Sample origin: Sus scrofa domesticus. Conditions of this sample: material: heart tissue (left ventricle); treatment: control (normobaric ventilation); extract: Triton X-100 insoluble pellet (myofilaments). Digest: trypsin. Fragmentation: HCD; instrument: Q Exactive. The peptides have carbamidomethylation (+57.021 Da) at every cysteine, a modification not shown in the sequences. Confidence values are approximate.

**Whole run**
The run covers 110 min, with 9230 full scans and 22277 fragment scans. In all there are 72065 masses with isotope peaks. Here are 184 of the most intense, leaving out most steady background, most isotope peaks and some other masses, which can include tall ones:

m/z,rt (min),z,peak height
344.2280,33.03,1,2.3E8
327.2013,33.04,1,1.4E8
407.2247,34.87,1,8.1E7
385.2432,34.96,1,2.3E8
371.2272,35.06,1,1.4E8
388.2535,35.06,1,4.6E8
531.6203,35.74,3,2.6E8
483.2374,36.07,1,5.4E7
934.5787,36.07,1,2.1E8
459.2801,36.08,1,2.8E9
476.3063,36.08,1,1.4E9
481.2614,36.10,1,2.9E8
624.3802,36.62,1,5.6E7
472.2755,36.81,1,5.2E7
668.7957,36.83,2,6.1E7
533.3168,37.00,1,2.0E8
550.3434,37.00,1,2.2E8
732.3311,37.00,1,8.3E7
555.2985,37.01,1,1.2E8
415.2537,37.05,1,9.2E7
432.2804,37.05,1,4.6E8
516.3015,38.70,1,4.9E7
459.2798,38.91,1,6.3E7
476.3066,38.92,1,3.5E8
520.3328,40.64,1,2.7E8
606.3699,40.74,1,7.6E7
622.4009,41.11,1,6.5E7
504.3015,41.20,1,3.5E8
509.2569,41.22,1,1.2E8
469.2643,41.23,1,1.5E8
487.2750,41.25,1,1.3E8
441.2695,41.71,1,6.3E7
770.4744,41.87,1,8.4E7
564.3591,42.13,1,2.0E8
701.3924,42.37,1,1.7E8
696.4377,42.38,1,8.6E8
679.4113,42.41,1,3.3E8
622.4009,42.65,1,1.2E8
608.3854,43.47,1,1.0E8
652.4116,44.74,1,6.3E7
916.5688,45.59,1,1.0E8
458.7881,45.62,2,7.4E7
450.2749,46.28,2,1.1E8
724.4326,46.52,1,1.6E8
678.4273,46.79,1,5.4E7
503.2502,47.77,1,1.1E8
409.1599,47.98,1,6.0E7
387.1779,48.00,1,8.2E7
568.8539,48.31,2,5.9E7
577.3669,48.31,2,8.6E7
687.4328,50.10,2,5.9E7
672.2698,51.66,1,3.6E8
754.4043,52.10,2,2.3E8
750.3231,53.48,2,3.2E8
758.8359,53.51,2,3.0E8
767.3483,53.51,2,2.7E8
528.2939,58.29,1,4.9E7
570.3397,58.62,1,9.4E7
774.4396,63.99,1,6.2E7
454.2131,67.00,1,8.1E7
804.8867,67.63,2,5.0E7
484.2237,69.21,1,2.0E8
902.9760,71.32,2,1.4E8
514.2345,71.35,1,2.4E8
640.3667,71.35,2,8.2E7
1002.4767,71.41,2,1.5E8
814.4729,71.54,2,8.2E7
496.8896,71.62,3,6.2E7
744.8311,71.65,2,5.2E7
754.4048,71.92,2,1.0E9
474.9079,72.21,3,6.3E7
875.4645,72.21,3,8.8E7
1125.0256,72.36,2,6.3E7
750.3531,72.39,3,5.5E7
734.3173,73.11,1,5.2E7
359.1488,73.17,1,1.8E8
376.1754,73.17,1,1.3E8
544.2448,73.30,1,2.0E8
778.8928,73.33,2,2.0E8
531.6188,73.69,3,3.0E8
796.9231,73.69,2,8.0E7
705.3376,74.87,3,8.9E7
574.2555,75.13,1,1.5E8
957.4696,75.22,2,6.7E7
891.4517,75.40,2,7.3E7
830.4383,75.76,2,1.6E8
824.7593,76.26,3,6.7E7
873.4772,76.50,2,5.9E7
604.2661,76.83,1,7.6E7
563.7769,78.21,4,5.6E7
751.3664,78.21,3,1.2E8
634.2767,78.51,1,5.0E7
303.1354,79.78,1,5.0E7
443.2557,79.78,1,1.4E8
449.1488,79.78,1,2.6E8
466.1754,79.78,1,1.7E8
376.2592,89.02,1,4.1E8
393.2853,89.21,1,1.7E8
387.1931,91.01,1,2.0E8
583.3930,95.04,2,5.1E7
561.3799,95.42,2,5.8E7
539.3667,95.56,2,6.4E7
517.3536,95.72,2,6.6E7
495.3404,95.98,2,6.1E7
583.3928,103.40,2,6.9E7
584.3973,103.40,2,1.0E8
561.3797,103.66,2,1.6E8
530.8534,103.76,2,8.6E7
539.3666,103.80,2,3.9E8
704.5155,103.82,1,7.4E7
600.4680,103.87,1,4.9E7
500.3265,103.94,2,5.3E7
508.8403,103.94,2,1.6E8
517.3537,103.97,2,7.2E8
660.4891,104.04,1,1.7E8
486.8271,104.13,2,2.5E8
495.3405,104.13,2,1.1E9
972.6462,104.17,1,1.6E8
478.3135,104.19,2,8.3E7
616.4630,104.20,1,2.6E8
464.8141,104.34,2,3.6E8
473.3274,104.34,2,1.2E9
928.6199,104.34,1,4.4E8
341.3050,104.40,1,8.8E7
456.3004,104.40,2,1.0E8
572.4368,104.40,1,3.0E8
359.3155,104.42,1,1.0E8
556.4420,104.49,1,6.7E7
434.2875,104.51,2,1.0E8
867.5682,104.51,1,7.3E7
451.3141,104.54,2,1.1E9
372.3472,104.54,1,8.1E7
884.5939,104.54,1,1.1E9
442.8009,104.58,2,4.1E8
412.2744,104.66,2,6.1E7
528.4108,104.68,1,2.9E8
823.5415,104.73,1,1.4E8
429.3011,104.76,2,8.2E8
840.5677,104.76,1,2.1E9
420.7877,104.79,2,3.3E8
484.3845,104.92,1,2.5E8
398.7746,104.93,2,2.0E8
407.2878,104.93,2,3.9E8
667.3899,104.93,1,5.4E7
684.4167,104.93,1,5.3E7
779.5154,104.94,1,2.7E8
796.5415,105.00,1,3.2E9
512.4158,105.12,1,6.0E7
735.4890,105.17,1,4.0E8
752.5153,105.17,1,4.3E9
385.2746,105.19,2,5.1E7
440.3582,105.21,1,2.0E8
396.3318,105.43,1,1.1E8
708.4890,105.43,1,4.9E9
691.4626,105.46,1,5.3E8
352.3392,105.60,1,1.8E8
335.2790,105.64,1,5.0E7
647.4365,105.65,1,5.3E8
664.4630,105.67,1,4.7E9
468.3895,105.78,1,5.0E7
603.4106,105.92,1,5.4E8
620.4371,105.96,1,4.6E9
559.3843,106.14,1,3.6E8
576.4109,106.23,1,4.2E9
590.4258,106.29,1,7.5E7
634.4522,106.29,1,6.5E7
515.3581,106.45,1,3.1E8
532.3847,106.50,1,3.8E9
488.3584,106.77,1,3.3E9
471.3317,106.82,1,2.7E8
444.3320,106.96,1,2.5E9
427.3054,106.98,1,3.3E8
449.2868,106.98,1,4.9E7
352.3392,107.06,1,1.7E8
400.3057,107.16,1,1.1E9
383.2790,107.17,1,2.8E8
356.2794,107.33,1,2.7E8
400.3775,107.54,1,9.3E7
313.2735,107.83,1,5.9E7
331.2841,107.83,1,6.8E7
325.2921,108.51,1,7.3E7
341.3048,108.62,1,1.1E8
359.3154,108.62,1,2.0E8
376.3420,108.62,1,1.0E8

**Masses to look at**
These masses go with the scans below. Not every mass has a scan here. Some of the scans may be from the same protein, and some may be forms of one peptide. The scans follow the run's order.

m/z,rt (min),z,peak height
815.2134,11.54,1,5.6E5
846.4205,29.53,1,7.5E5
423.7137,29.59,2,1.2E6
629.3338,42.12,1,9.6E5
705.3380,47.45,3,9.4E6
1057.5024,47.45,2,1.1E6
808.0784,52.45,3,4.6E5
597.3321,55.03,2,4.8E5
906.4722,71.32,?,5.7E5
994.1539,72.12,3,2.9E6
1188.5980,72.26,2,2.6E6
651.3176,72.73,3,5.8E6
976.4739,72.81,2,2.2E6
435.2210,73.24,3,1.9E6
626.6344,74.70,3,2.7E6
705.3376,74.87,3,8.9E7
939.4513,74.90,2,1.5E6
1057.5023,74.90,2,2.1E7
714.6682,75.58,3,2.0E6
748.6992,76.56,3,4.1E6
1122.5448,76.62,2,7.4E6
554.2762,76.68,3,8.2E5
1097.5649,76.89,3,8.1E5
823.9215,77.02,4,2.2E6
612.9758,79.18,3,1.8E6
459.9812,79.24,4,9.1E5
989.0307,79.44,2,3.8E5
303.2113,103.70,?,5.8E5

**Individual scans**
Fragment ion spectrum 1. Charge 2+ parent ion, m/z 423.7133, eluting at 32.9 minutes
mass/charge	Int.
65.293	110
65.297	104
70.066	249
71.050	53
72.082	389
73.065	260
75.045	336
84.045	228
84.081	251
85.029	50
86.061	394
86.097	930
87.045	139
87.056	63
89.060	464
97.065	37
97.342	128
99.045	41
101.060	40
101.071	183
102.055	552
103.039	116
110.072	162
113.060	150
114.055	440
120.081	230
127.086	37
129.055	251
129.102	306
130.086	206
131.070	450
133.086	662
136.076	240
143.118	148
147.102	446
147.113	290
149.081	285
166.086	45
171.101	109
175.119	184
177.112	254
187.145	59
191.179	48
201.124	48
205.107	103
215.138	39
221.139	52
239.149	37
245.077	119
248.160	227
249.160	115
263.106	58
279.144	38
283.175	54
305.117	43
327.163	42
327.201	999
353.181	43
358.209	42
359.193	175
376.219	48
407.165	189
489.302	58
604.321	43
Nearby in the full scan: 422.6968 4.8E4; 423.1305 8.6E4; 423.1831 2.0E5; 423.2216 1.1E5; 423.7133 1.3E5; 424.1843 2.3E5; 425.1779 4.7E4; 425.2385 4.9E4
Labelled peaks:
immonium E-H2O: 84.045
immonium K-NH3: 84.081
a1: 86.061
immonium L/I: 86.097
immonium Q: 101.071
immonium E: 102.055
b1: 114.055
y1-H2O: 129.102
y1-NH3: 130.086
y1: 147.113
y2: 248.160
y3-H2O: 358.209
y3-NH3: 359.193
y3: 376.219
y4: 489.302
Peptide candidates:
1) [Acetyl]-AEDIQTK, probability 99%
Source protein: Cytochrome c oxidase subunit 6B1 (COX6B, A0A8D2CDK2)

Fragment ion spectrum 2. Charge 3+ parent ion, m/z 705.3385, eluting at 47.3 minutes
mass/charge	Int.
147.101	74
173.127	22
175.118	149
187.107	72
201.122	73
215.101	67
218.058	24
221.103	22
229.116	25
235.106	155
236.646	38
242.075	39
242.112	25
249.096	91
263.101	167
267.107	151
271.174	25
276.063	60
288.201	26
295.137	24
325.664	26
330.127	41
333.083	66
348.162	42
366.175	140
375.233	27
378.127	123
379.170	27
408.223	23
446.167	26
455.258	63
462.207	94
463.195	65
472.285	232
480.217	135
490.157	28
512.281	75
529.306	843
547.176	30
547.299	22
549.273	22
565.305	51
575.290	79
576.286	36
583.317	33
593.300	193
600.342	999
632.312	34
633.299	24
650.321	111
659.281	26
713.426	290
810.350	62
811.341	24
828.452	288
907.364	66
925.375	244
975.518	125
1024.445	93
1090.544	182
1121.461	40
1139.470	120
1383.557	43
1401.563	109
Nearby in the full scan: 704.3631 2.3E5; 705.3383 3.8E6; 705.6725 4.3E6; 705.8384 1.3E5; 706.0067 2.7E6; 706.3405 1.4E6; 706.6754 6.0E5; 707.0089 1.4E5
Labelled peaks:
int SI-CO: 173.127
y1: 175.118
int DV-CO: 187.107
int SI: 201.122
int DV: 215.101
int GC: 218.058
int DI: 229.116
int DF-CO: 235.106
y4²⁺: 236.646
int GPS: 242.112
b2-H2O: 249.096
int DF: 263.101
b2: 267.107
y2-NH3: 271.174
int CD: 276.063
y2: 288.201
b6²⁺: 325.664
int DVD: 330.127
int GCD: 333.083
b3-H2O: 348.162
b3: 366.175
y3: 375.233
int DFD: 378.127
int LGCD: 446.167
y4-NH3: 455.258
b4-H2O: 462.207
b8²⁺: 463.195
y4: 472.285
b4: 480.217
int CDVD: 490.157
y5-NH3: 512.281
y5: 529.306
a5: 565.305
b5-H2O: 575.290
y6-NH3: 583.317
b5: 593.300
y6: 600.342
b6-H2O: 632.312
b6-NH3: 633.299
b6: 650.321
y7: 713.426
b7: 810.350
y8: 828.452
b8-H2O: 907.364
b8: 925.375
y9: 975.518
b9: 1024.445
y10: 1090.544
b10-H2O: 1121.461
b10: 1139.470
b12-H2O: 1383.557
b12: 1401.563
Peptide candidates:
1) EHVNLGCDVDFDIAGPSIR, probability 99%
Source protein: Non-selective voltage-gated ion channel VDAC1 (VDAC1, Q9MZ16)

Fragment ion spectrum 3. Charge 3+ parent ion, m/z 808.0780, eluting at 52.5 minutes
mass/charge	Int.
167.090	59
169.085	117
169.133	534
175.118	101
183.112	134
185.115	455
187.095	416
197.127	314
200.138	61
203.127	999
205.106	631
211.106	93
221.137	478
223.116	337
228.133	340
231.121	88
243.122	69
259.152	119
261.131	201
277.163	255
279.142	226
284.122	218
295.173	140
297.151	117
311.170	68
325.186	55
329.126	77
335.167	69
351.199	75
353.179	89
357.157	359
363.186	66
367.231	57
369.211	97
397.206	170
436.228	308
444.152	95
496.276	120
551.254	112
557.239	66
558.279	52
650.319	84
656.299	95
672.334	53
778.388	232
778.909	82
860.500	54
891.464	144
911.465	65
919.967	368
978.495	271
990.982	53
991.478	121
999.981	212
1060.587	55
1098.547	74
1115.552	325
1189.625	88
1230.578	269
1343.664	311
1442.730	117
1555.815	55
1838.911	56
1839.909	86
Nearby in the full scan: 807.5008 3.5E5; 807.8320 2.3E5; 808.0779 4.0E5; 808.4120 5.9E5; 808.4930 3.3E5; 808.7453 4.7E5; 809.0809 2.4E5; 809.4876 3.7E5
Labelled peaks:
y1: 175.118
a2: 200.138
b2-NH3: 211.106
b2: 228.133
int PAD: 284.122
int NPV: 311.170
b3: 325.186
int CPA: 329.126
int PVC: 357.157
int PADL: 397.206
y3: 436.228
int CPAD: 444.152
int PADLV: 496.276
y4: 551.254
y9²⁺: 558.279
y5: 650.319
y11²⁺: 672.334
y7: 891.464
y16²⁺: 919.967
y8: 978.495
y17-H2O²⁺: 990.982
y17-NH3²⁺: 991.478
y17²⁺: 999.981
y9: 1115.552
y10: 1230.578
y11: 1343.664
y12: 1442.730
y13: 1555.815
Peptide candidates:
1) INPVCPADLVIDHSIQVDFNR, probability 99%
Source protein: Cytoplasmic aconitate hydratase (ACO1, A0A0B8RTY4)

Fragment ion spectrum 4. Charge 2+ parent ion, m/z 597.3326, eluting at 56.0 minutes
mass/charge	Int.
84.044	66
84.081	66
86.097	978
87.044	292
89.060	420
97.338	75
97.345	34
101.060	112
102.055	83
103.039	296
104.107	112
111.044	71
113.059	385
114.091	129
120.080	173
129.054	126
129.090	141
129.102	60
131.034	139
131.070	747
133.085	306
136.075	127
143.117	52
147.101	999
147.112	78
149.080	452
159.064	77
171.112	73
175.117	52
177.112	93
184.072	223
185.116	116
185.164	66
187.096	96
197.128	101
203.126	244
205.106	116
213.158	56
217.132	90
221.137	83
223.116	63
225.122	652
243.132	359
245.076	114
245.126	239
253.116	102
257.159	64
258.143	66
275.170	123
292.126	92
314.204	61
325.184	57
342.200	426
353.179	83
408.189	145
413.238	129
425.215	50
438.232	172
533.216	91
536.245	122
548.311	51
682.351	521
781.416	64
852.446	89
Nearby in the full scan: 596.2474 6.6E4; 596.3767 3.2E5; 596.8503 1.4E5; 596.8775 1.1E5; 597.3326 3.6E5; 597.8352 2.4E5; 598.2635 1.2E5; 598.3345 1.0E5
Labelled peaks:
immonium Q-NH3: 84.044
immonium K-NH3: 84.081
immonium L/I: 86.097
a1: 102.055
immonium F: 120.080
y1-H2O: 129.102
immonium Y: 136.075
y1: 147.112
b2-H2O: 225.122
b2: 243.132
y2-H2O: 257.159
y2-NH3: 258.143
y2: 275.170
a3: 314.204
b3: 342.200
int PFY: 408.189
b4: 413.238
y3: 438.232
int PFYQ: 536.245
y5: 682.351
y6: 781.416
Peptide candidates:
1) [Acetyl]-SLVAVPFYQK, probability 99%
Source protein: Myomesin 2 (MYOM2, A0A8D1E6J6)

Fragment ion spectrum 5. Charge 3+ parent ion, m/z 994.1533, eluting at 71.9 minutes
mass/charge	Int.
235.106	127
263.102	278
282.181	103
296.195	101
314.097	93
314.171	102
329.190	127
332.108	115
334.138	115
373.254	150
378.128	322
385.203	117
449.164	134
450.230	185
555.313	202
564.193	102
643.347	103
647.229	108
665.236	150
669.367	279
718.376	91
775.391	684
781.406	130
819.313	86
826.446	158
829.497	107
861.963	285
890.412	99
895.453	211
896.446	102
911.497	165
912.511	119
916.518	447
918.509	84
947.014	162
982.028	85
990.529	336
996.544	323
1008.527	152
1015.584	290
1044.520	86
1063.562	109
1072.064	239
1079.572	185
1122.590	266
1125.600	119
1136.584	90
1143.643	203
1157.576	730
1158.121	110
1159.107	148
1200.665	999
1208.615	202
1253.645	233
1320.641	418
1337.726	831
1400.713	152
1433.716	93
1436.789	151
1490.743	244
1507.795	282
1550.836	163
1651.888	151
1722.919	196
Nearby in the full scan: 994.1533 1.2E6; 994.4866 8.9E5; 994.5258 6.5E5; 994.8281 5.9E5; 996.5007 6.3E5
Labelled peaks:
int DF-CO: 235.106
int DF: 263.102
int DDT-H2O: 314.097
int DDT: 332.108
b3: 334.138
y3: 373.254
int DFD: 378.128
b4: 449.164
b5: 564.193
b6-H2O: 647.229
b6: 665.236
y13²⁺: 669.367
b8-H2O: 819.313
y16²⁺: 826.446
y8: 829.497
y17²⁺: 861.963
y18²⁺: 911.497
y9: 916.518
y19²⁺: 947.014
y20-NH3²⁺: 982.028
y20²⁺: 990.529
y10: 1015.584
y21-NH3²⁺: 1063.562
y21²⁺: 1072.064
y22²⁺: 1122.590
y11: 1143.643
y23²⁺: 1158.121
y12: 1200.665
y24²⁺: 1208.615
y13: 1337.726
y14: 1436.789
y15: 1550.836
y16: 1651.888
y17: 1722.919
Peptide candidates:
1) ADFDDTATYSAVATNVHGQVSTNAAVVVR with an M+1 precursor, probability 99%
Source protein: Myomesin 2 (MYOM2, A0A8D1E6J6)

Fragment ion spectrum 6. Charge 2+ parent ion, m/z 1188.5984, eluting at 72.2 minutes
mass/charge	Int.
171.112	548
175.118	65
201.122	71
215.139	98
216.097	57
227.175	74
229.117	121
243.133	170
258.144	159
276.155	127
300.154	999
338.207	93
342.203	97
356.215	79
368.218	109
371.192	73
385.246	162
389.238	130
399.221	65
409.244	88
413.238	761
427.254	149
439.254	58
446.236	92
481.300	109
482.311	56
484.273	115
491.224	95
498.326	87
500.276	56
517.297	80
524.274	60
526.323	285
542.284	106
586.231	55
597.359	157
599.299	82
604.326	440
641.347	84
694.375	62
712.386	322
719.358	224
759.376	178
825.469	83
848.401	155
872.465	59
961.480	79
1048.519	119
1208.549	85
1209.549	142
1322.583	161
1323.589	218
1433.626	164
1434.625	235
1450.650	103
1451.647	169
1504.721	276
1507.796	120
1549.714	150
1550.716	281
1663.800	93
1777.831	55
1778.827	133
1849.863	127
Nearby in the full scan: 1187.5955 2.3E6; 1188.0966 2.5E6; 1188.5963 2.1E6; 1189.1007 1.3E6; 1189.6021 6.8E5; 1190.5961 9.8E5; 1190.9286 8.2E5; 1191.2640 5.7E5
Labelled peaks:
y1: 175.118
y4: 446.236
b5-H2O: 491.224
b7: 759.376
b8: 872.465
y14: 1504.721
Peptide candidates:
1) [Gln->pyro-Glu]-QAPQTIHLPSGEVLDVFDAAER, probability 60%
2) something unlisted, probability 40%
Source protein: Cytoplasmic aconitate hydratase (ACO1, A0A0B8RTY4), if the peptide is right

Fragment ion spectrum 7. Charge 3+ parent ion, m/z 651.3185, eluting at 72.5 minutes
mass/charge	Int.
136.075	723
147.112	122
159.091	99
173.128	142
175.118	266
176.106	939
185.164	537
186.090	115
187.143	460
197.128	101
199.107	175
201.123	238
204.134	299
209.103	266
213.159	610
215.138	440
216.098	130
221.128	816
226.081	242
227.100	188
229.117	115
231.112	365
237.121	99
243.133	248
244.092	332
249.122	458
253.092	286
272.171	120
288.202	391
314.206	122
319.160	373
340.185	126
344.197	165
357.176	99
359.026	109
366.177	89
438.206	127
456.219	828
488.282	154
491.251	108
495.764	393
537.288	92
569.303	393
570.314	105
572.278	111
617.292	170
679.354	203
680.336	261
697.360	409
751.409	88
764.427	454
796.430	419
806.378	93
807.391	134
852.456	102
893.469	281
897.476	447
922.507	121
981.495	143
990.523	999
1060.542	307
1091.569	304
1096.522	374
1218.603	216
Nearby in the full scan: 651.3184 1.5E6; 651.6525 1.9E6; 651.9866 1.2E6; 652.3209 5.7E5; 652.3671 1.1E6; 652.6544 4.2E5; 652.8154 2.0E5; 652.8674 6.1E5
Labelled peaks:
immonium Y: 136.075
y1: 147.112
y2: 204.134
a2: 221.128
b2-H2O: 231.112
b2: 249.122
y3: 319.160
b3-H2O: 344.197
int IEN: 357.176
int IHD: 366.177
y4-H2O: 438.206
y4: 456.219
b4: 491.251
y5: 569.303
y6-H2O: 679.354
y6-NH3: 680.336
y6: 697.360
y7: 796.430
y8: 897.476
y9: 1060.542
y11: 1218.603
Peptide candidates:
1) FTIENEGTYTVQIHDGK, probability 99%
Source protein: Myomesin 2 (MYOM2, A0A8D1E6J6)

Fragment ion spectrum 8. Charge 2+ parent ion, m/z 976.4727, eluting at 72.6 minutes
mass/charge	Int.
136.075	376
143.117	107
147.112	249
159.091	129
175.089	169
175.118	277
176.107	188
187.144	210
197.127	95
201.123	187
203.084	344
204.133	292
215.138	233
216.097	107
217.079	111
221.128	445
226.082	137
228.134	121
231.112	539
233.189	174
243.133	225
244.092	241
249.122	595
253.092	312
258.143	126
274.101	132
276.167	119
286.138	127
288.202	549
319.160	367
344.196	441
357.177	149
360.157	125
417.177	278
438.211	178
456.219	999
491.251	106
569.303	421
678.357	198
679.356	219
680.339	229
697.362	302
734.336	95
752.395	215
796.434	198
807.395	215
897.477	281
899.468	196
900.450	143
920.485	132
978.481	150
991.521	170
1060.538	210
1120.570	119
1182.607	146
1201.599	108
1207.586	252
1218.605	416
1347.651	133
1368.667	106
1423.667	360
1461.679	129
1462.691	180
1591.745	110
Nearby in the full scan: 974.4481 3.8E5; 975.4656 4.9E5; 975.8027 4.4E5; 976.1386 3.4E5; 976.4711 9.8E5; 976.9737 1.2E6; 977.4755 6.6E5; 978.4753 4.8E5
Same neutral mass as scan 7, in a different charge state and at about the same time. Recurring here: scan 7's y3, y4, y5, y6, y7, y8, y9 and y11.
Labelled peaks:
immonium Y: 136.075
y1: 147.112
int TI-CO: 187.144
int TI-H2O: 197.127
int TV: 201.123
y2: 204.133
int TI: 215.138
int EN-CO: 216.097
a2: 221.128
int EN-H2O: 226.082
int VQ: 228.134
b2-H2O: 231.112
int IE: 243.133
int EN: 244.092
b2: 249.122
int HD: 253.092
y3: 319.160
b3-H2O: 344.196
int IEN: 357.177
y4-H2O: 438.211
y4: 456.219
b4: 491.251
y5: 569.303
y6-H2O: 679.356
y6-NH3: 680.339
y6: 697.362
b6: 734.336
y7: 796.434
y8: 897.477
y9: 1060.538
y11: 1218.605
y12: 1347.651
y13: 1461.679
y13 M+1: 1462.691
Peptide candidates:
1) FTIENEGTYTVQIHDGK, probability 99%
Source protein: Myomesin 2 (MYOM2, A0A8D1E6J6)

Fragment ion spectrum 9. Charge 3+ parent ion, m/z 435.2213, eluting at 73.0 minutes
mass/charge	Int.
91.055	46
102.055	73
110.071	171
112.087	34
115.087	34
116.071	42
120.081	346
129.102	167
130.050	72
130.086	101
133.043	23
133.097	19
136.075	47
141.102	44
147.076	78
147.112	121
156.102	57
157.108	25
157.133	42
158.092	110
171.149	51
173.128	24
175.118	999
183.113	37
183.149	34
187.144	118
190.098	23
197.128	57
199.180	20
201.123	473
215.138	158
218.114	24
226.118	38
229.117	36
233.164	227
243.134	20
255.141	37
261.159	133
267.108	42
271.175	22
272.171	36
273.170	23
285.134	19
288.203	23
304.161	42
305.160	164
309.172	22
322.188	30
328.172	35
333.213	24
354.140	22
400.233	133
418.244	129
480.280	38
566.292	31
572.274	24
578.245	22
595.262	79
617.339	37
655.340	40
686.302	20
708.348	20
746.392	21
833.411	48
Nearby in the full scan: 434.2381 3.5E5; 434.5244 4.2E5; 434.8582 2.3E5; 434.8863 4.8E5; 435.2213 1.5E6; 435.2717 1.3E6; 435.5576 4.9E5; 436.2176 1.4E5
Labelled peaks:
immonium E: 102.055
immonium H: 110.071
immonium F: 120.081
y1-H2O: 129.102
y1-NH3: 130.086
y1: 147.112
a2: 201.123
b2: 229.117
y5²⁺: 309.172
y3: 333.213
int SEH: 354.140
y4: 480.280
y5: 617.339
y7: 833.411
Peptide candidates:
1) DIELSEHFSVK, probability 99%
Source protein: Myomesin 2 (MYOM2, A0A8D1E6J6)

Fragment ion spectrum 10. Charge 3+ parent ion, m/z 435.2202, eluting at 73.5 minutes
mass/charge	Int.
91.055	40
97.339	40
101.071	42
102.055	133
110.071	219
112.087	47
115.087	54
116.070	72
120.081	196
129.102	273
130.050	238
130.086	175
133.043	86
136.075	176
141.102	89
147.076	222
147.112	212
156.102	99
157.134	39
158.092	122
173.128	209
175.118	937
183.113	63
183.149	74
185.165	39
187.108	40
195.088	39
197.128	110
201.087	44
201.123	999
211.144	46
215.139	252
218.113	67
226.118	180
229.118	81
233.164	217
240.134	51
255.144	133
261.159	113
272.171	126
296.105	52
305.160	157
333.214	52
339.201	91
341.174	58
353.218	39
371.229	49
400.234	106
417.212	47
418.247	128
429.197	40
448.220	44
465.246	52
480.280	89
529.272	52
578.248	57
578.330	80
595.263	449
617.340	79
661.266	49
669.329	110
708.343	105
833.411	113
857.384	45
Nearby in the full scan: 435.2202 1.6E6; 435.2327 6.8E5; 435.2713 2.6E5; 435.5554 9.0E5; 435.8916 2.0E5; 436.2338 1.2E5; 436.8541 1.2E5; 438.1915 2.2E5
Same precursor as scan 9. Shared peaks include scan 9's b2, y1, y3, y4, y5 and y7.
Labelled peaks:
immonium E: 102.055
immonium H: 110.071
immonium F: 120.081
y1-H2O: 129.102
y1-NH3: 130.086
y1: 147.112
a2: 201.123
b2: 229.118
y3: 333.214
y7²⁺: 417.212
y8-NH3²⁺: 465.246
y4: 480.280
y9-H2O²⁺: 529.272
y5: 617.340
y7: 833.411
Peptide candidates:
1) DIELSEHFSVK, probability 90%
Source protein: Myomesin 2 (MYOM2, A0A8D1E6J6)

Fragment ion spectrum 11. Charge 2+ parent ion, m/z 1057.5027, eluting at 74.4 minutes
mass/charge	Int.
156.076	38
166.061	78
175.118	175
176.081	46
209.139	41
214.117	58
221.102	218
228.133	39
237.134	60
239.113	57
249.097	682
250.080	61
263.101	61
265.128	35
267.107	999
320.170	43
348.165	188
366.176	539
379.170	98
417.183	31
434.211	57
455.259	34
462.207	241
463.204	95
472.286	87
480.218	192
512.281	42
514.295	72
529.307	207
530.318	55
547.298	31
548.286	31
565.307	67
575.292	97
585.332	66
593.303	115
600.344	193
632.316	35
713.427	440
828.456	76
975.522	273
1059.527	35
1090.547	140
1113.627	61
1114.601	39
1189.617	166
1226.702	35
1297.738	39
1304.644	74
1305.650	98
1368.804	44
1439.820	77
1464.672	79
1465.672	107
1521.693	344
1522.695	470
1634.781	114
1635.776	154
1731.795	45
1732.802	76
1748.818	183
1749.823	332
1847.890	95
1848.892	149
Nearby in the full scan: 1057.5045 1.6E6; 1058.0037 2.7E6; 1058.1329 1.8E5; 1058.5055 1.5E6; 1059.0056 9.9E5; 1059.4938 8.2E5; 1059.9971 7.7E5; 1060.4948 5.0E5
Same neutral mass as scan 2, at another charge, but 27 min later. Recurring here: that scan's y1, y4, y5, y6, y7, y8, y9 and y10.
Labelled peaks:
y1: 175.118
int HV-CO: 209.139
int VN: 214.117
int NL: 228.133
int HV: 237.134
a2: 239.113
b2-H2O: 249.097
int DF: 263.101
b2: 267.107
b3-H2O: 348.165
b3: 366.176
y4-NH3: 455.259
b4-H2O: 462.207
y4: 472.286
b4: 480.218
y5-NH3: 512.281
y5: 529.307
a5: 565.307
b5-H2O: 575.292
b5: 593.303
y6: 600.344
b6-H2O: 632.316
y7: 713.427
y8: 828.456
y9: 975.522
y10: 1090.547
y11: 1189.617
y12: 1304.644
y12 M+1: 1305.650
y13: 1464.672
y13 M+1: 1465.672
y14: 1521.693
y14 M+1: 1522.695
y15: 1634.781
y15 M+1: 1635.776
y16-NH3: 1731.795
y16-NH3 M+1: 1732.802
y16: 1748.818
y16 M+1: 1749.823
y17: 1847.890
y17 M+1: 1848.892
Peptide candidates:
1) EHVNLGCDVDFDIAGPSIR, probability 99%
Source protein: Non-selective voltage-gated ion channel VDAC1 (VDAC1, Q9MZ16)

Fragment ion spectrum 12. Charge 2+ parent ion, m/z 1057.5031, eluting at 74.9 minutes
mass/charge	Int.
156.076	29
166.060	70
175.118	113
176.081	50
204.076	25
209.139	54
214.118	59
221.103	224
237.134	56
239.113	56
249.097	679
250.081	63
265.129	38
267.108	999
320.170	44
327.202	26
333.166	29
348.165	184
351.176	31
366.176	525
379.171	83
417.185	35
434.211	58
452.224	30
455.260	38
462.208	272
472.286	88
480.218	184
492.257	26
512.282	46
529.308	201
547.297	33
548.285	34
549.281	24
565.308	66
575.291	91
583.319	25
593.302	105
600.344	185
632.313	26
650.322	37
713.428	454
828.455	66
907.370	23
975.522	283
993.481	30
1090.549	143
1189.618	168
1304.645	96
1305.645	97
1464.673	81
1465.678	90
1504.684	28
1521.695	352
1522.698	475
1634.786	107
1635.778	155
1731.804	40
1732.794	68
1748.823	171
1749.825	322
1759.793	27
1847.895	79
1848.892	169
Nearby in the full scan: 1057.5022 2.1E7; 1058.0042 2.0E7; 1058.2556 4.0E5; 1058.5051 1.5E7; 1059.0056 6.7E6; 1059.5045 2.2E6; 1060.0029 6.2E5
The same precursor as scan 11. Shared peaks include that scan's y10, y11, y12, y13, y14, y15, y16 and y17.
Labelled peaks:
y1: 175.118
int HV-CO: 209.139
int VN: 214.118
int HV: 237.134
a2: 239.113
b2-H2O: 249.097
b2: 267.108
int VNL: 327.202
b3-H2O: 348.165
int HVN: 351.176
b3: 366.176
a4: 452.224
y4-NH3: 455.260
b4-H2O: 462.208
y4: 472.286
b4: 480.218
y5-NH3: 512.282
y5: 529.308
a5: 565.308
b5-H2O: 575.291
y6-NH3: 583.319
b5: 593.302
y6: 600.344
b6-H2O: 632.313
b6: 650.322
y7: 713.428
y8: 828.455
b8-H2O: 907.370
y9: 975.522
y10: 1090.549
y11: 1189.618
y12: 1304.645
y12 M+1: 1305.645
y13: 1464.673
y13 M+1: 1465.678
y14: 1521.695
y14 M+1: 1522.698
y15: 1634.786
y15 M+1: 1635.778
y16-NH3: 1731.804
y16-NH3 M+1: 1732.794
y16: 1748.823
y16 M+1: 1749.825
y17: 1847.895
y17 M+1: 1848.892
Peptide candidates:
1) EHVNLGCDVDFDIAGPSIR, probability 99%
Source protein: Non-selective voltage-gated ion channel VDAC1 (VDAC1, Q9MZ16)

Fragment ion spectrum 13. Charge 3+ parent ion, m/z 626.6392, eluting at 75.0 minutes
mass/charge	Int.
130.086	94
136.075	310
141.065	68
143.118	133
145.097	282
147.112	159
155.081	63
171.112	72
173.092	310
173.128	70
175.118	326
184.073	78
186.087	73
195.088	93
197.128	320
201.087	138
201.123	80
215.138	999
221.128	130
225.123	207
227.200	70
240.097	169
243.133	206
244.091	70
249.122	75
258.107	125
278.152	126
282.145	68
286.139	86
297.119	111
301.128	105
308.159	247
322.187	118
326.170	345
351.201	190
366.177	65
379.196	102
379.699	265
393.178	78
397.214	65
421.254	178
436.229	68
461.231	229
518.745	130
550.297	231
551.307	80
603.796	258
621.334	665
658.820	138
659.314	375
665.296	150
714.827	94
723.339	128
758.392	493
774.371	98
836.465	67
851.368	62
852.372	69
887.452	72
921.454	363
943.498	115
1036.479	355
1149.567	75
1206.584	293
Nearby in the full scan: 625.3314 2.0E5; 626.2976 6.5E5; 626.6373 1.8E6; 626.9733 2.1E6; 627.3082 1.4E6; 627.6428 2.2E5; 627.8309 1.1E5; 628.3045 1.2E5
Labelled peaks:
immonium Y: 136.075
int GL-CO: 143.118
int TA-CO: 145.097
int TA-H2O: 155.081
int GL: 171.112
int TA: 173.092
y1: 175.118
int QG: 186.087
int AE: 201.087
a2: 215.138
b2-H2O: 225.123
int EQ-H2O: 240.097
b2: 243.133
int EQ: 258.107
int GLD: 286.139
int YH: 301.128
y2: 322.187
b3-H2O: 326.170
y6²⁺: 379.699
y3: 421.254
y7²⁺: 461.231
y8²⁺: 518.745
y4: 550.297
y10²⁺: 603.796
y5: 621.334
y11-H2O²⁺: 658.820
y11-NH3²⁺: 659.314
y12-H2O²⁺: 723.339
y6: 758.392
y7: 921.454
y8: 1036.479
y9: 1149.567
y10: 1206.584
Peptide candidates:
1) ELTAEQGLDYHAEVFR, probability 99%
Source protein: Enoyl-CoA hydratase domain-containing protein 3, mitochondrial (A0A4X1TFS6)

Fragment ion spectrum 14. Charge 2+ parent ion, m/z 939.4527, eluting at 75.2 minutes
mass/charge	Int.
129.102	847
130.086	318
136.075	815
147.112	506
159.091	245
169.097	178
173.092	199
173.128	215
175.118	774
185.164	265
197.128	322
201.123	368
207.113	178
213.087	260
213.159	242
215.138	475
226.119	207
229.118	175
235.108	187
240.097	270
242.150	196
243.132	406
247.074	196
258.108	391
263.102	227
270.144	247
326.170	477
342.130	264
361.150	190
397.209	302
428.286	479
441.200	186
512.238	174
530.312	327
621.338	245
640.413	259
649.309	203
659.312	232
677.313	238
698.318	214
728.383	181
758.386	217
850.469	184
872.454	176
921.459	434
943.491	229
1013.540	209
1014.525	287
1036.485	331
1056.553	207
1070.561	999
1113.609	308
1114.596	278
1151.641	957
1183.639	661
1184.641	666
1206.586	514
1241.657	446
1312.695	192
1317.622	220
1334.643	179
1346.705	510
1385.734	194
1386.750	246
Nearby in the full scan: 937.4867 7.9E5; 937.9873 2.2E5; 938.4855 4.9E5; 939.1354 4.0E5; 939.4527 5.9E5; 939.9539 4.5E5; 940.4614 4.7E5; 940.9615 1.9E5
The same neutral mass as scan 13, in a different charge state and at about the same time. Shared peaks include scan 13's b2, y1, y5, y6, y7, y8 and y10.
Labelled peaks:
immonium Y: 136.075
y1: 175.118
a2: 215.138
b2: 243.132
b3-H2O: 326.170
b4-H2O: 397.209
y5: 621.338
y11-NH3²⁺: 659.312
y6: 758.386
y7: 921.459
y8: 1036.485
y10: 1206.586
y11-NH3: 1317.622
y11: 1334.643
Peptide candidates:
1) ELTAEQGLDYHAEVFR, probability 99%
Source protein: Enoyl-CoA hydratase domain-containing protein 3, mitochondrial (A0A4X1TFS6)

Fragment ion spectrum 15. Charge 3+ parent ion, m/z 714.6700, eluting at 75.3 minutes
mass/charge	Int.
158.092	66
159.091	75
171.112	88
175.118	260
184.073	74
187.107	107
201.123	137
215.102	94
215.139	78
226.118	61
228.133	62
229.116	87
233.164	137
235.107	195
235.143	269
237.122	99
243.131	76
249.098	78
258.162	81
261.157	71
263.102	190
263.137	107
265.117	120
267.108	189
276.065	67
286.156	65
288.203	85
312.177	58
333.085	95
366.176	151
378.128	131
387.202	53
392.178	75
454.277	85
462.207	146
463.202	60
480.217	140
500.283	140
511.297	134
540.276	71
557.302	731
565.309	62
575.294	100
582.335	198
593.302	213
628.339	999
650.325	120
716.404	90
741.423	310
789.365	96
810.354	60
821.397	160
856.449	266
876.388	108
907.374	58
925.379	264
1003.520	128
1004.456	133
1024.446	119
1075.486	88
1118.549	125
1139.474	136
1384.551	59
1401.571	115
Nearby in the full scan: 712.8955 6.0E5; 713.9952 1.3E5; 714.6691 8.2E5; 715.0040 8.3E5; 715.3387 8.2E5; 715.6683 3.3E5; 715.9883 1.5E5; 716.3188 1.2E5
Compared with scan 2, this peptide measures about 27.99 Da heavier. The peaks in common include scan 2's b6, b7, b8, b9, b10, b12, y1 and y2. Moved by the same mass: that scan's y4 to 500.283, y5 to 557.302, y6 to 628.339, y7 to 741.423, y8 to 856.449.
Labelled peaks:
y1-NH3: 158.092
int LG: 171.112
y1: 175.118
int DV-CO: 187.107
int DI-CO: 201.123
int DV: 215.102
int AGP: 226.118
int NL: 228.133
int DI: 229.116
int DF-CO: 235.107
b2-H2O: 249.098
int DF: 263.102
b2: 267.108
int CD: 276.065
y2: 288.203
int GCD: 333.085
b3: 366.176
int DFD: 378.128
b4-H2O: 462.207
b4: 480.217
y4: 500.283
y5-NH3: 540.276
y5: 557.302
a5: 565.309
b5-H2O: 575.294
b5: 593.302
y6: 628.339
b6: 650.325
y7: 741.423
b7: 810.354
y8: 856.449
b8-H2O: 907.374
b8: 925.379
y9: 1003.520
b9: 1024.446
y10: 1118.549
b10: 1139.474
b12-NH3: 1384.551
b12: 1401.571
Peptide candidates:
1) EHVNLGCDVDFDIAGPS[Formyl]IR, probability 85%
2) something unlisted, probability 15%
Source protein: Non-selective voltage-gated ion channel VDAC1 (VDAC1, Q9MZ16)

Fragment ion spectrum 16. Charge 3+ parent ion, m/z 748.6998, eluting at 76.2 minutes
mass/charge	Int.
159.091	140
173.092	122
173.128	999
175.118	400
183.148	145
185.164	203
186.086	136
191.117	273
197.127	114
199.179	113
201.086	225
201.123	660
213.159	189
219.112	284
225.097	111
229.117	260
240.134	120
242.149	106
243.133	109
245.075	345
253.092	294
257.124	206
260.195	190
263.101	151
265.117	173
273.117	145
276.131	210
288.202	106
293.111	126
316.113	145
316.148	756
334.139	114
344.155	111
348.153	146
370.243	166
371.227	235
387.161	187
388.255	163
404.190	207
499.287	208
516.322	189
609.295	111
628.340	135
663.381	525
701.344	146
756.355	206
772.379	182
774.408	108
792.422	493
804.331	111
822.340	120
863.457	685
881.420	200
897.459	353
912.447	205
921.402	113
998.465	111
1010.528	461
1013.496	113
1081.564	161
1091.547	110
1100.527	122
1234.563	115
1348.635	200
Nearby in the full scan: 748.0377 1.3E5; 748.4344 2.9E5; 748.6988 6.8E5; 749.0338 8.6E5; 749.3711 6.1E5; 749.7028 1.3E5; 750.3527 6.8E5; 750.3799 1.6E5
Labelled peaks:
int EA-CO: 173.092
a2: 173.128
int GQ: 186.086
int AF-CO: 191.117
int EA: 201.086
b2: 201.123
int AF: 219.112
int LD: 229.117
int QL: 242.149
int DE: 245.075
int QQ: 257.124
y2: 260.195
int FD: 263.101
int SGQ: 273.117
int FQ: 276.131
int DEA: 316.113
b3: 316.148
int AFD: 334.139
int SGQA: 344.155
int EAF: 348.153
y3-H2O: 370.243
y3-NH3: 371.227
y3: 388.255
int FQQ: 404.190
y4-NH3: 499.287
y5: 663.381
b7: 701.344
b8: 772.379
y6-H2O: 774.408
y6: 792.422
y7: 863.457
y8: 1010.528
y9: 1081.564
b12: 1234.563
Peptide candidates:
1) SLDLSGQAFDEAFAEFQQLK, probability 99%
Source protein: Myomesin 2 (MYOM2, A0A8D1E6J6)

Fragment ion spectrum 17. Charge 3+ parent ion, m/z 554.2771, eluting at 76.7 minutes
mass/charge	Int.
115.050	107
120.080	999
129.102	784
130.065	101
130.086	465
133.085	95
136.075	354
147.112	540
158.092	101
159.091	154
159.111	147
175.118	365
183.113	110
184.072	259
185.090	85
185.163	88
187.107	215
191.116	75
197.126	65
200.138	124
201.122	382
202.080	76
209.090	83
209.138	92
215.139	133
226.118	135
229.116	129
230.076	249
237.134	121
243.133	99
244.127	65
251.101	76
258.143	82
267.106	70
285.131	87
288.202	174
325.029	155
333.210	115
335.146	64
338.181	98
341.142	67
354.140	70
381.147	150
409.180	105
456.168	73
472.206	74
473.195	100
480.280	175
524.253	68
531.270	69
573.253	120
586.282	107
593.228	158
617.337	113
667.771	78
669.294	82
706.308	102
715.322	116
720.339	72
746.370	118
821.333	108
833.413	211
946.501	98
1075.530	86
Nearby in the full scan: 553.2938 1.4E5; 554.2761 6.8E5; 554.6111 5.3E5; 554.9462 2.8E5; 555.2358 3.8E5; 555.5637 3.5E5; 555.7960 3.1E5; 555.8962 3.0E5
Relative to scan 9, this peptide measures about 357.17 Da heavier. Shared peaks include scan 9's y1, y3, y4, y5 and y7. Shifted by that mass: that scan's b2 to 586.282 (b5 here).
Labelled peaks:
immonium F: 120.080
y1-H2O: 129.102
y1-NH3: 130.086
y1: 147.112
a2: 202.080
b2: 230.076
b5-NH3²⁺: 285.131
y3: 333.210
b3-NH3: 341.142
int SEH: 354.140
b4-NH3: 456.168
b4: 473.195
y4: 480.280
b5: 586.282
y5: 617.337
b6: 715.322
y6: 746.370
y7: 833.413
y8: 946.501
y9: 1075.530
Peptide candidates:
1) NDKDIELSEHFSVK, probability 99%
Source protein: Myomesin 2 (MYOM2, A0A8D1E6J6)

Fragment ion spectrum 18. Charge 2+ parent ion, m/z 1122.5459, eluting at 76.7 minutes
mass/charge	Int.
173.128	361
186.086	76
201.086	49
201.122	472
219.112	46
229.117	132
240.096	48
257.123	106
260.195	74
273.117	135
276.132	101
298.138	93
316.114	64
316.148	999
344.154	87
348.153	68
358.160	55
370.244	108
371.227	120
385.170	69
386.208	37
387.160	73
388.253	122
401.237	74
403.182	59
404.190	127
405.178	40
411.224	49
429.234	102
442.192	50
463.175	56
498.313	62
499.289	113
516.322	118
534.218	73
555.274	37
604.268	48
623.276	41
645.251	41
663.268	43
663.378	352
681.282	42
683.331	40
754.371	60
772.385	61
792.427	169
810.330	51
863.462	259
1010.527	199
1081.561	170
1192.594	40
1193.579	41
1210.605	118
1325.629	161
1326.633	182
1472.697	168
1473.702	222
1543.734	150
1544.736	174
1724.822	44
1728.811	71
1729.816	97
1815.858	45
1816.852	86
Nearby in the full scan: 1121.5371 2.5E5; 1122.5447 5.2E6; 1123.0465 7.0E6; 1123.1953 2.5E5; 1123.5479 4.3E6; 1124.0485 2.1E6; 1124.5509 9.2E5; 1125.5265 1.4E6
The same neutral mass as scan 16, at another charge and at about the same time. The peaks in common include that scan's b8, y2, y3, y5, y6, y7, y8 and y9.
Labelled peaks:
a2: 173.128
int GQ: 186.086
int EA: 201.086
b2: 201.122
int AF: 219.112
int LD: 229.117
int QQ: 257.123
y2: 260.195
int SGQ: 273.117
int FQ: 276.132
b3-H2O: 298.138
int DEA: 316.114
b3: 316.148
int SGQA: 344.154
int EAF: 348.153
y3-H2O: 370.244
y3-NH3: 371.227
y3: 388.253
a4: 401.237
int FQQ: 404.190
int EFQ: 405.178
b4-H2O: 411.224
b4: 429.234
y4-NH3: 499.289
b6-H2O: 555.274
y5: 663.378
b7-H2O: 683.331
b8-H2O: 754.371
b8: 772.385
y6: 792.427
y7: 863.462
y8: 1010.527
y9: 1081.561
y10-H2O: 1192.594
y10-NH3: 1193.579
y10: 1210.605
y11: 1325.629
y11 M+1: 1326.633
y12: 1472.697
y12 M+1: 1473.702
y13: 1543.734
y13 M+1: 1544.736
y15: 1728.811
y15 M+1: 1729.816
y16: 1815.858
y16 M+1: 1816.852
Peptide candidates:
1) SLDLSGQAFDEAFAEFQQLK, probability 99%
Source protein: Myomesin 2 (MYOM2, A0A8D1E6J6)

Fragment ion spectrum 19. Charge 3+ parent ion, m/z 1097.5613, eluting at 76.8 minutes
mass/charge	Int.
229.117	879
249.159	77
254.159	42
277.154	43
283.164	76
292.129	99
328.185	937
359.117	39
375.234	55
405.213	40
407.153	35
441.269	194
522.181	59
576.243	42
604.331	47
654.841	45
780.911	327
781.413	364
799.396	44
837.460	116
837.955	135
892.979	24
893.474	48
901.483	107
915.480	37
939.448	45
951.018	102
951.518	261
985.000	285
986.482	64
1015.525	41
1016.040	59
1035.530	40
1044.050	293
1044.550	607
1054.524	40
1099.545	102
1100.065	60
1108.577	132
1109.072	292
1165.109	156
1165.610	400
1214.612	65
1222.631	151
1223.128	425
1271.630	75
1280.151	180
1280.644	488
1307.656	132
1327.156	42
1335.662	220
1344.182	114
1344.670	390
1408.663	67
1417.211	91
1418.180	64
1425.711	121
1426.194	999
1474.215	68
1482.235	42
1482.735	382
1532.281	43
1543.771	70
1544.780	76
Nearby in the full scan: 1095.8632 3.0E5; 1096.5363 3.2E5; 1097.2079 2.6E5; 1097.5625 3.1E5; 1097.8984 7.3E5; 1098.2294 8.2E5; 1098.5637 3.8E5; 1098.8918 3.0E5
Labelled peaks:
b2: 229.117
int IY-CO: 249.159
int PR: 254.159
int IY: 277.154
int YQ: 292.129
b3: 328.185
int QDD: 359.117
y3: 375.234
int IYQ: 405.213
int YQD: 407.153
b4: 441.269
int YQDD: 522.181
b5: 604.331
y14²⁺: 780.911
y14²⁺ M+1: 781.413
y7: 799.396
y15²⁺: 837.460
y15²⁺ M+1: 837.955
y16-NH3²⁺: 892.979
y16-NH3²⁺ M+1: 893.474
y16²⁺: 901.483
y17²⁺: 951.018
y18²⁺: 1015.525
y19-NH3²⁺: 1035.530
y19²⁺: 1044.050
y19²⁺ M+1: 1044.550
y20-NH3²⁺: 1100.065
y20²⁺: 1108.577
y20²⁺ M+1: 1109.072
y21²⁺: 1165.109
y21²⁺ M+1: 1165.610
y22²⁺: 1222.631
y22²⁺ M+1: 1223.128
y23-NH3²⁺: 1271.630
y23²⁺: 1280.151
y23²⁺ M+1: 1280.644
y12: 1307.656
y24-NH3²⁺: 1335.662
y24²⁺: 1344.182
y25²⁺: 1425.711
y26²⁺: 1482.235
y14-NH3: 1543.771
y14-NH3 M+1: 1544.780
Peptide candidates:
1) DLVIYQDDLEGEVQIPRPPTNVHASEISR, probability 50%
2) DIVIYQDDLEGEVQIPRPPTNVHASEISR, probability 50%
Source protein: Myomesin 2 (MYOM2, A0A8D1E6J6)

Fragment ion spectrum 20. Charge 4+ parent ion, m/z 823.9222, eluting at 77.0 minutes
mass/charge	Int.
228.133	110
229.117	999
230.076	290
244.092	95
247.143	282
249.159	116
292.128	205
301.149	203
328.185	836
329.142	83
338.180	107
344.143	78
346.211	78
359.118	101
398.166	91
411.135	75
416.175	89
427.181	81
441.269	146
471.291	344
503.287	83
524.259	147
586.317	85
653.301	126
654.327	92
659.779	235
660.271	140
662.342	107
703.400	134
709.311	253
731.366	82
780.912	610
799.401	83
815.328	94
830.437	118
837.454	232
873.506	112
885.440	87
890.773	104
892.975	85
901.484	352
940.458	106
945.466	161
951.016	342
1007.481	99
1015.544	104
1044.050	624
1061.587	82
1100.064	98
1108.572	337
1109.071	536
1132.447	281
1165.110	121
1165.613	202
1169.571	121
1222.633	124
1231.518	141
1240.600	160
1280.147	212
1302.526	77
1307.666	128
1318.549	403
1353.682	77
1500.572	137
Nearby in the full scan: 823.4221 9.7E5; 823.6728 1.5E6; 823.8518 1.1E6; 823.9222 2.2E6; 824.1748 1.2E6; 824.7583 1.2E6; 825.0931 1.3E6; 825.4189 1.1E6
Labelled peaks:
int VQ: 228.133
b2: 229.117
int QD: 244.092
int YQ: 292.128
b3: 328.185
int DDL: 344.143
int QDD: 359.118
b4: 441.269
b5-H2O: 586.317
y6: 662.342
y14²⁺: 780.912
y7: 799.401
y15²⁺: 837.454
y16-NH3²⁺: 892.975
y16²⁺: 901.484
y17²⁺: 951.016
y18²⁺: 1015.544
y19²⁺: 1044.050
y20-NH3²⁺: 1100.064
y20²⁺: 1108.572
y20²⁺ M+1: 1109.071
y21²⁺: 1165.110
y21²⁺ M+1: 1165.613
y22²⁺: 1222.633
y23²⁺: 1280.147
y12: 1307.666
Peptide candidates:
1) DLVIYQDDLEGEVQIPRPPTNVHASEISR with an M+2 precursor, probability 50%
2) DIVIYQDDLEGEVQIPRPPTNVHASEISR with an M+2 precursor, probability 50%
Source protein: Myomesin 2 (MYOM2, A0A8D1E6J6)

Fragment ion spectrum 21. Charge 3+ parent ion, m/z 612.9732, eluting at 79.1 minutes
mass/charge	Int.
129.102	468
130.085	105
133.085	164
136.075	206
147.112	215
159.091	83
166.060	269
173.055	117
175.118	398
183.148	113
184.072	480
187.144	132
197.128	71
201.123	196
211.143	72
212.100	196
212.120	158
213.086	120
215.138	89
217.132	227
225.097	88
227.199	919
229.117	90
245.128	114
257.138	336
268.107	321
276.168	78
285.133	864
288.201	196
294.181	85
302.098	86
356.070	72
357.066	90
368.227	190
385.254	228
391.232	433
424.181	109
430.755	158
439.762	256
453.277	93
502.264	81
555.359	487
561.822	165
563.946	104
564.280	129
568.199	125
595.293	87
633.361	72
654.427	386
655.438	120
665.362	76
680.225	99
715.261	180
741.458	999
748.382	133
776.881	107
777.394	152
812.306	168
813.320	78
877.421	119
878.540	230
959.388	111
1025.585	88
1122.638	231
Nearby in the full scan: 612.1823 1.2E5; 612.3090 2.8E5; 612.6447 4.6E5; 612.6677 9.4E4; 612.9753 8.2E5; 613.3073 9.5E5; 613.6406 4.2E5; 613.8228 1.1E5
Labelled peaks:
int GD: 173.055
y1: 175.118
int LP-CO: 183.148
int LP: 211.143
int PF-CO: 217.132
int HS: 225.097
int PF: 245.128
a2: 257.138
b2: 285.133
y2: 288.201
int GDE: 302.098
y3-NH3: 368.227
y3: 385.254
y8-H2O²⁺: 430.755
y8²⁺: 439.762
y5: 555.359
y10²⁺: 561.822
y15³⁺: 563.946
y15³⁺ M+1: 564.280
y6: 654.427
b6: 715.261
y7: 741.458
y13²⁺: 748.382
y14²⁺: 776.881
b8: 959.388
y9: 1025.585
y10: 1122.638
Peptide candidates:
1) FHGDEEPFHSVGLPIR, probability 99%
Source protein: Myomesin 2 (MYOM2, A0A8D1E6J6)

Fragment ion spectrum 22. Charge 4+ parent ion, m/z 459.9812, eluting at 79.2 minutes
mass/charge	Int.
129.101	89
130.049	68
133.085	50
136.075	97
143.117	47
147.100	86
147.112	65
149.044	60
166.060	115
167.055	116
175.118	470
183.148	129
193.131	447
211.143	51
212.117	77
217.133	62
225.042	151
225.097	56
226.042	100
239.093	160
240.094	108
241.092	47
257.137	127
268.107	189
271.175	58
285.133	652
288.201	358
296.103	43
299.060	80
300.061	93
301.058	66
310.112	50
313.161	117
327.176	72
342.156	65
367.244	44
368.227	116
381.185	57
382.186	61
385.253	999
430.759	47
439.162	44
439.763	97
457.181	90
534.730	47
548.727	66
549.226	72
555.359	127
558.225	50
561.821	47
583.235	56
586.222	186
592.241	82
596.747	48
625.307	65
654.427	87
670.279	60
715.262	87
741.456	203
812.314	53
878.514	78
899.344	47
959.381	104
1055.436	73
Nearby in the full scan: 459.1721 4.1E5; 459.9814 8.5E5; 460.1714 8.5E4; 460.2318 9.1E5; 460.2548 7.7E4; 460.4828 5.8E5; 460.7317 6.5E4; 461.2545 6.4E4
The same neutral mass as scan 21, in a different charge state and at about the same time. The peaks in common include that scan's y1, y2, y3, y5, y6, y7, y8²⁺ and y10²⁺.
Labelled peaks:
y1: 175.118
int LP-CO: 183.148
y3²⁺: 193.131
int LP: 211.143
int HS: 225.097
a2: 257.137
y2-NH3: 271.175
b2: 285.133
y2: 288.201
int HGD: 310.112
b3: 342.156
y3-H2O: 367.244
y3-NH3: 368.227
int HSVG: 381.185
int PFH: 382.186
y3: 385.253
y8-H2O²⁺: 430.759
y8²⁺: 439.763
b4: 457.181
b9²⁺: 548.727
b9²⁺ M+1: 549.226
y5: 555.359
a5: 558.225
y10²⁺: 561.821
b10-H2O²⁺: 583.235
b5: 586.222
b10²⁺: 592.241
int PFHSVG: 625.307
y6: 654.427
b12²⁺: 670.279
b6: 715.262
y7: 741.456
b7: 812.314
y8: 878.514
b8: 959.381
Peptide candidates:
1) FHGDEEPFHSVGLPIR, probability 99%
Source protein: Myomesin 2 (MYOM2, A0A8D1E6J6)

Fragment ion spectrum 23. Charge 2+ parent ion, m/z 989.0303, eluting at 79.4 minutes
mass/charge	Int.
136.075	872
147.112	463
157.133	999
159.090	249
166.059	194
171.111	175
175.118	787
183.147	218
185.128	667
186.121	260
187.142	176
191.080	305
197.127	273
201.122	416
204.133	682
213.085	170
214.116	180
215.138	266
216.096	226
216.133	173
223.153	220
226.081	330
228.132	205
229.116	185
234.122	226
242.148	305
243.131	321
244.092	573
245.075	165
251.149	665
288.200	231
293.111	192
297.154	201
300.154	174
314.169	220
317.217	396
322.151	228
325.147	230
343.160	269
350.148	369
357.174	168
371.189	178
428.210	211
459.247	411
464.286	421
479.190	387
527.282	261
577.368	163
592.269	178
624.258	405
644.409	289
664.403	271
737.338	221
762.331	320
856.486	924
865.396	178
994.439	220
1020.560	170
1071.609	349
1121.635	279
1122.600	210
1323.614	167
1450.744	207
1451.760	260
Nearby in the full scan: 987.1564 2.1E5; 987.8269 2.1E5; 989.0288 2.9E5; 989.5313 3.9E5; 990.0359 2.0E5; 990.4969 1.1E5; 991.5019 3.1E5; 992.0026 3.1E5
Labelled peaks:
y1: 147.112
a2: 157.133
b2: 185.128
y2-H2O: 186.121
y2: 204.133
b3: 314.169
y3: 317.217
int ENV-H2O: 325.147
int ENV: 343.160
int IEN: 357.174
b4: 428.210
y4: 464.286
b5: 527.282
y5: 577.368
y6: 664.403
y9: 1020.560
Peptide candidates:
1) AIENVDTLTNLESLFLGK, probability 99%
Source protein: Protein phosphatase 1 regulatory subunit 7 (A0A4X1T0A4)

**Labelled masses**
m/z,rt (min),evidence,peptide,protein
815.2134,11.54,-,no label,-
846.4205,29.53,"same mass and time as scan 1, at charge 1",[Acetyl]-AEDIQTK,COX6B
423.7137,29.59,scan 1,[Acetyl]-AEDIQTK,COX6B
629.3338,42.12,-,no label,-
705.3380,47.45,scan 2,EHVNLGCDVDFDIAGPSIR,VDAC1
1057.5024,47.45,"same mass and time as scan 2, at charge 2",EHVNLGCDVDFDIAGPSIR,VDAC1
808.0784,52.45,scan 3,INPVCPADLVIDHSIQVDFNR,ACO1
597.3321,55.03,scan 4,[Acetyl]-SLVAVPFYQK,MYOM2
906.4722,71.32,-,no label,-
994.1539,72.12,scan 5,ADFDDTATYSAVATNVHGQVSTNAAVVVR with an M+1 precursor,MYOM2
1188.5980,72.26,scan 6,[Gln->pyro-Glu]-QAPQTIHLPSGEVLDVFDAAER (uncertain),"ACO1, if the peptide is right"
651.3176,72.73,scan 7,FTIENEGTYTVQIHDGK,MYOM2
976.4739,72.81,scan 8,FTIENEGTYTVQIHDGK,MYOM2
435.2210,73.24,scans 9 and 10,DIELSEHFSVK,MYOM2
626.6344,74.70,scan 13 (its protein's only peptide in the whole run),ELTAEQGLDYHAEVFR,"Enoyl-CoA hydratase domain-containing protein 3, mitochondrial (A0A4X1TFS6) (rests on one peptide)"
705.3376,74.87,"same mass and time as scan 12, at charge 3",EHVNLGCDVDFDIAGPSIR,VDAC1
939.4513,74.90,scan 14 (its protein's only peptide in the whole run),ELTAEQGLDYHAEVFR,"Enoyl-CoA hydratase domain-containing protein 3, mitochondrial (A0A4X1TFS6) (rests on one peptide)"
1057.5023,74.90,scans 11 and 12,EHVNLGCDVDFDIAGPSIR,VDAC1
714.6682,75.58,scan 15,EHVNLGCDVDFDIAGPS[Formyl]IR,VDAC1
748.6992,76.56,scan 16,SLDLSGQAFDEAFAEFQQLK,MYOM2
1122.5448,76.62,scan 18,SLDLSGQAFDEAFAEFQQLK,MYOM2
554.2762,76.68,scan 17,NDKDIELSEHFSVK,MYOM2
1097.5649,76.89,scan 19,DLVIYQDDLEGEVQIPRPPTNVHASEISR (I or L uncertain),MYOM2
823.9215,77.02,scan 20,DLVIYQDDLEGEVQIPRPPTNVHASEISR with an M+2 precursor (I or L uncertain),MYOM2
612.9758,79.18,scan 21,FHGDEEPFHSVGLPIR,MYOM2
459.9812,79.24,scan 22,FHGDEEPFHSVGLPIR,MYOM2
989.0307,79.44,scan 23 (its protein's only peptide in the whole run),AIENVDTLTNLESLFLGK,Protein phosphatase 1 regulatory subunit 7 (A0A4X1T0A4) (rests on one peptide)
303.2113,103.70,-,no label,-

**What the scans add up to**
- Scans 4, 5, 7, 8, 9, 10, 16, 17, 18, 19, 20, 21 and 22: 8 peptides of Myomesin 2 (MYOM2, A0A8D1E6J6). These scans cover residues 9-18, 241-269, 271-286, 518-546, 1102-1118, 1337-1356 and 1403-1416 of its 1484 residues.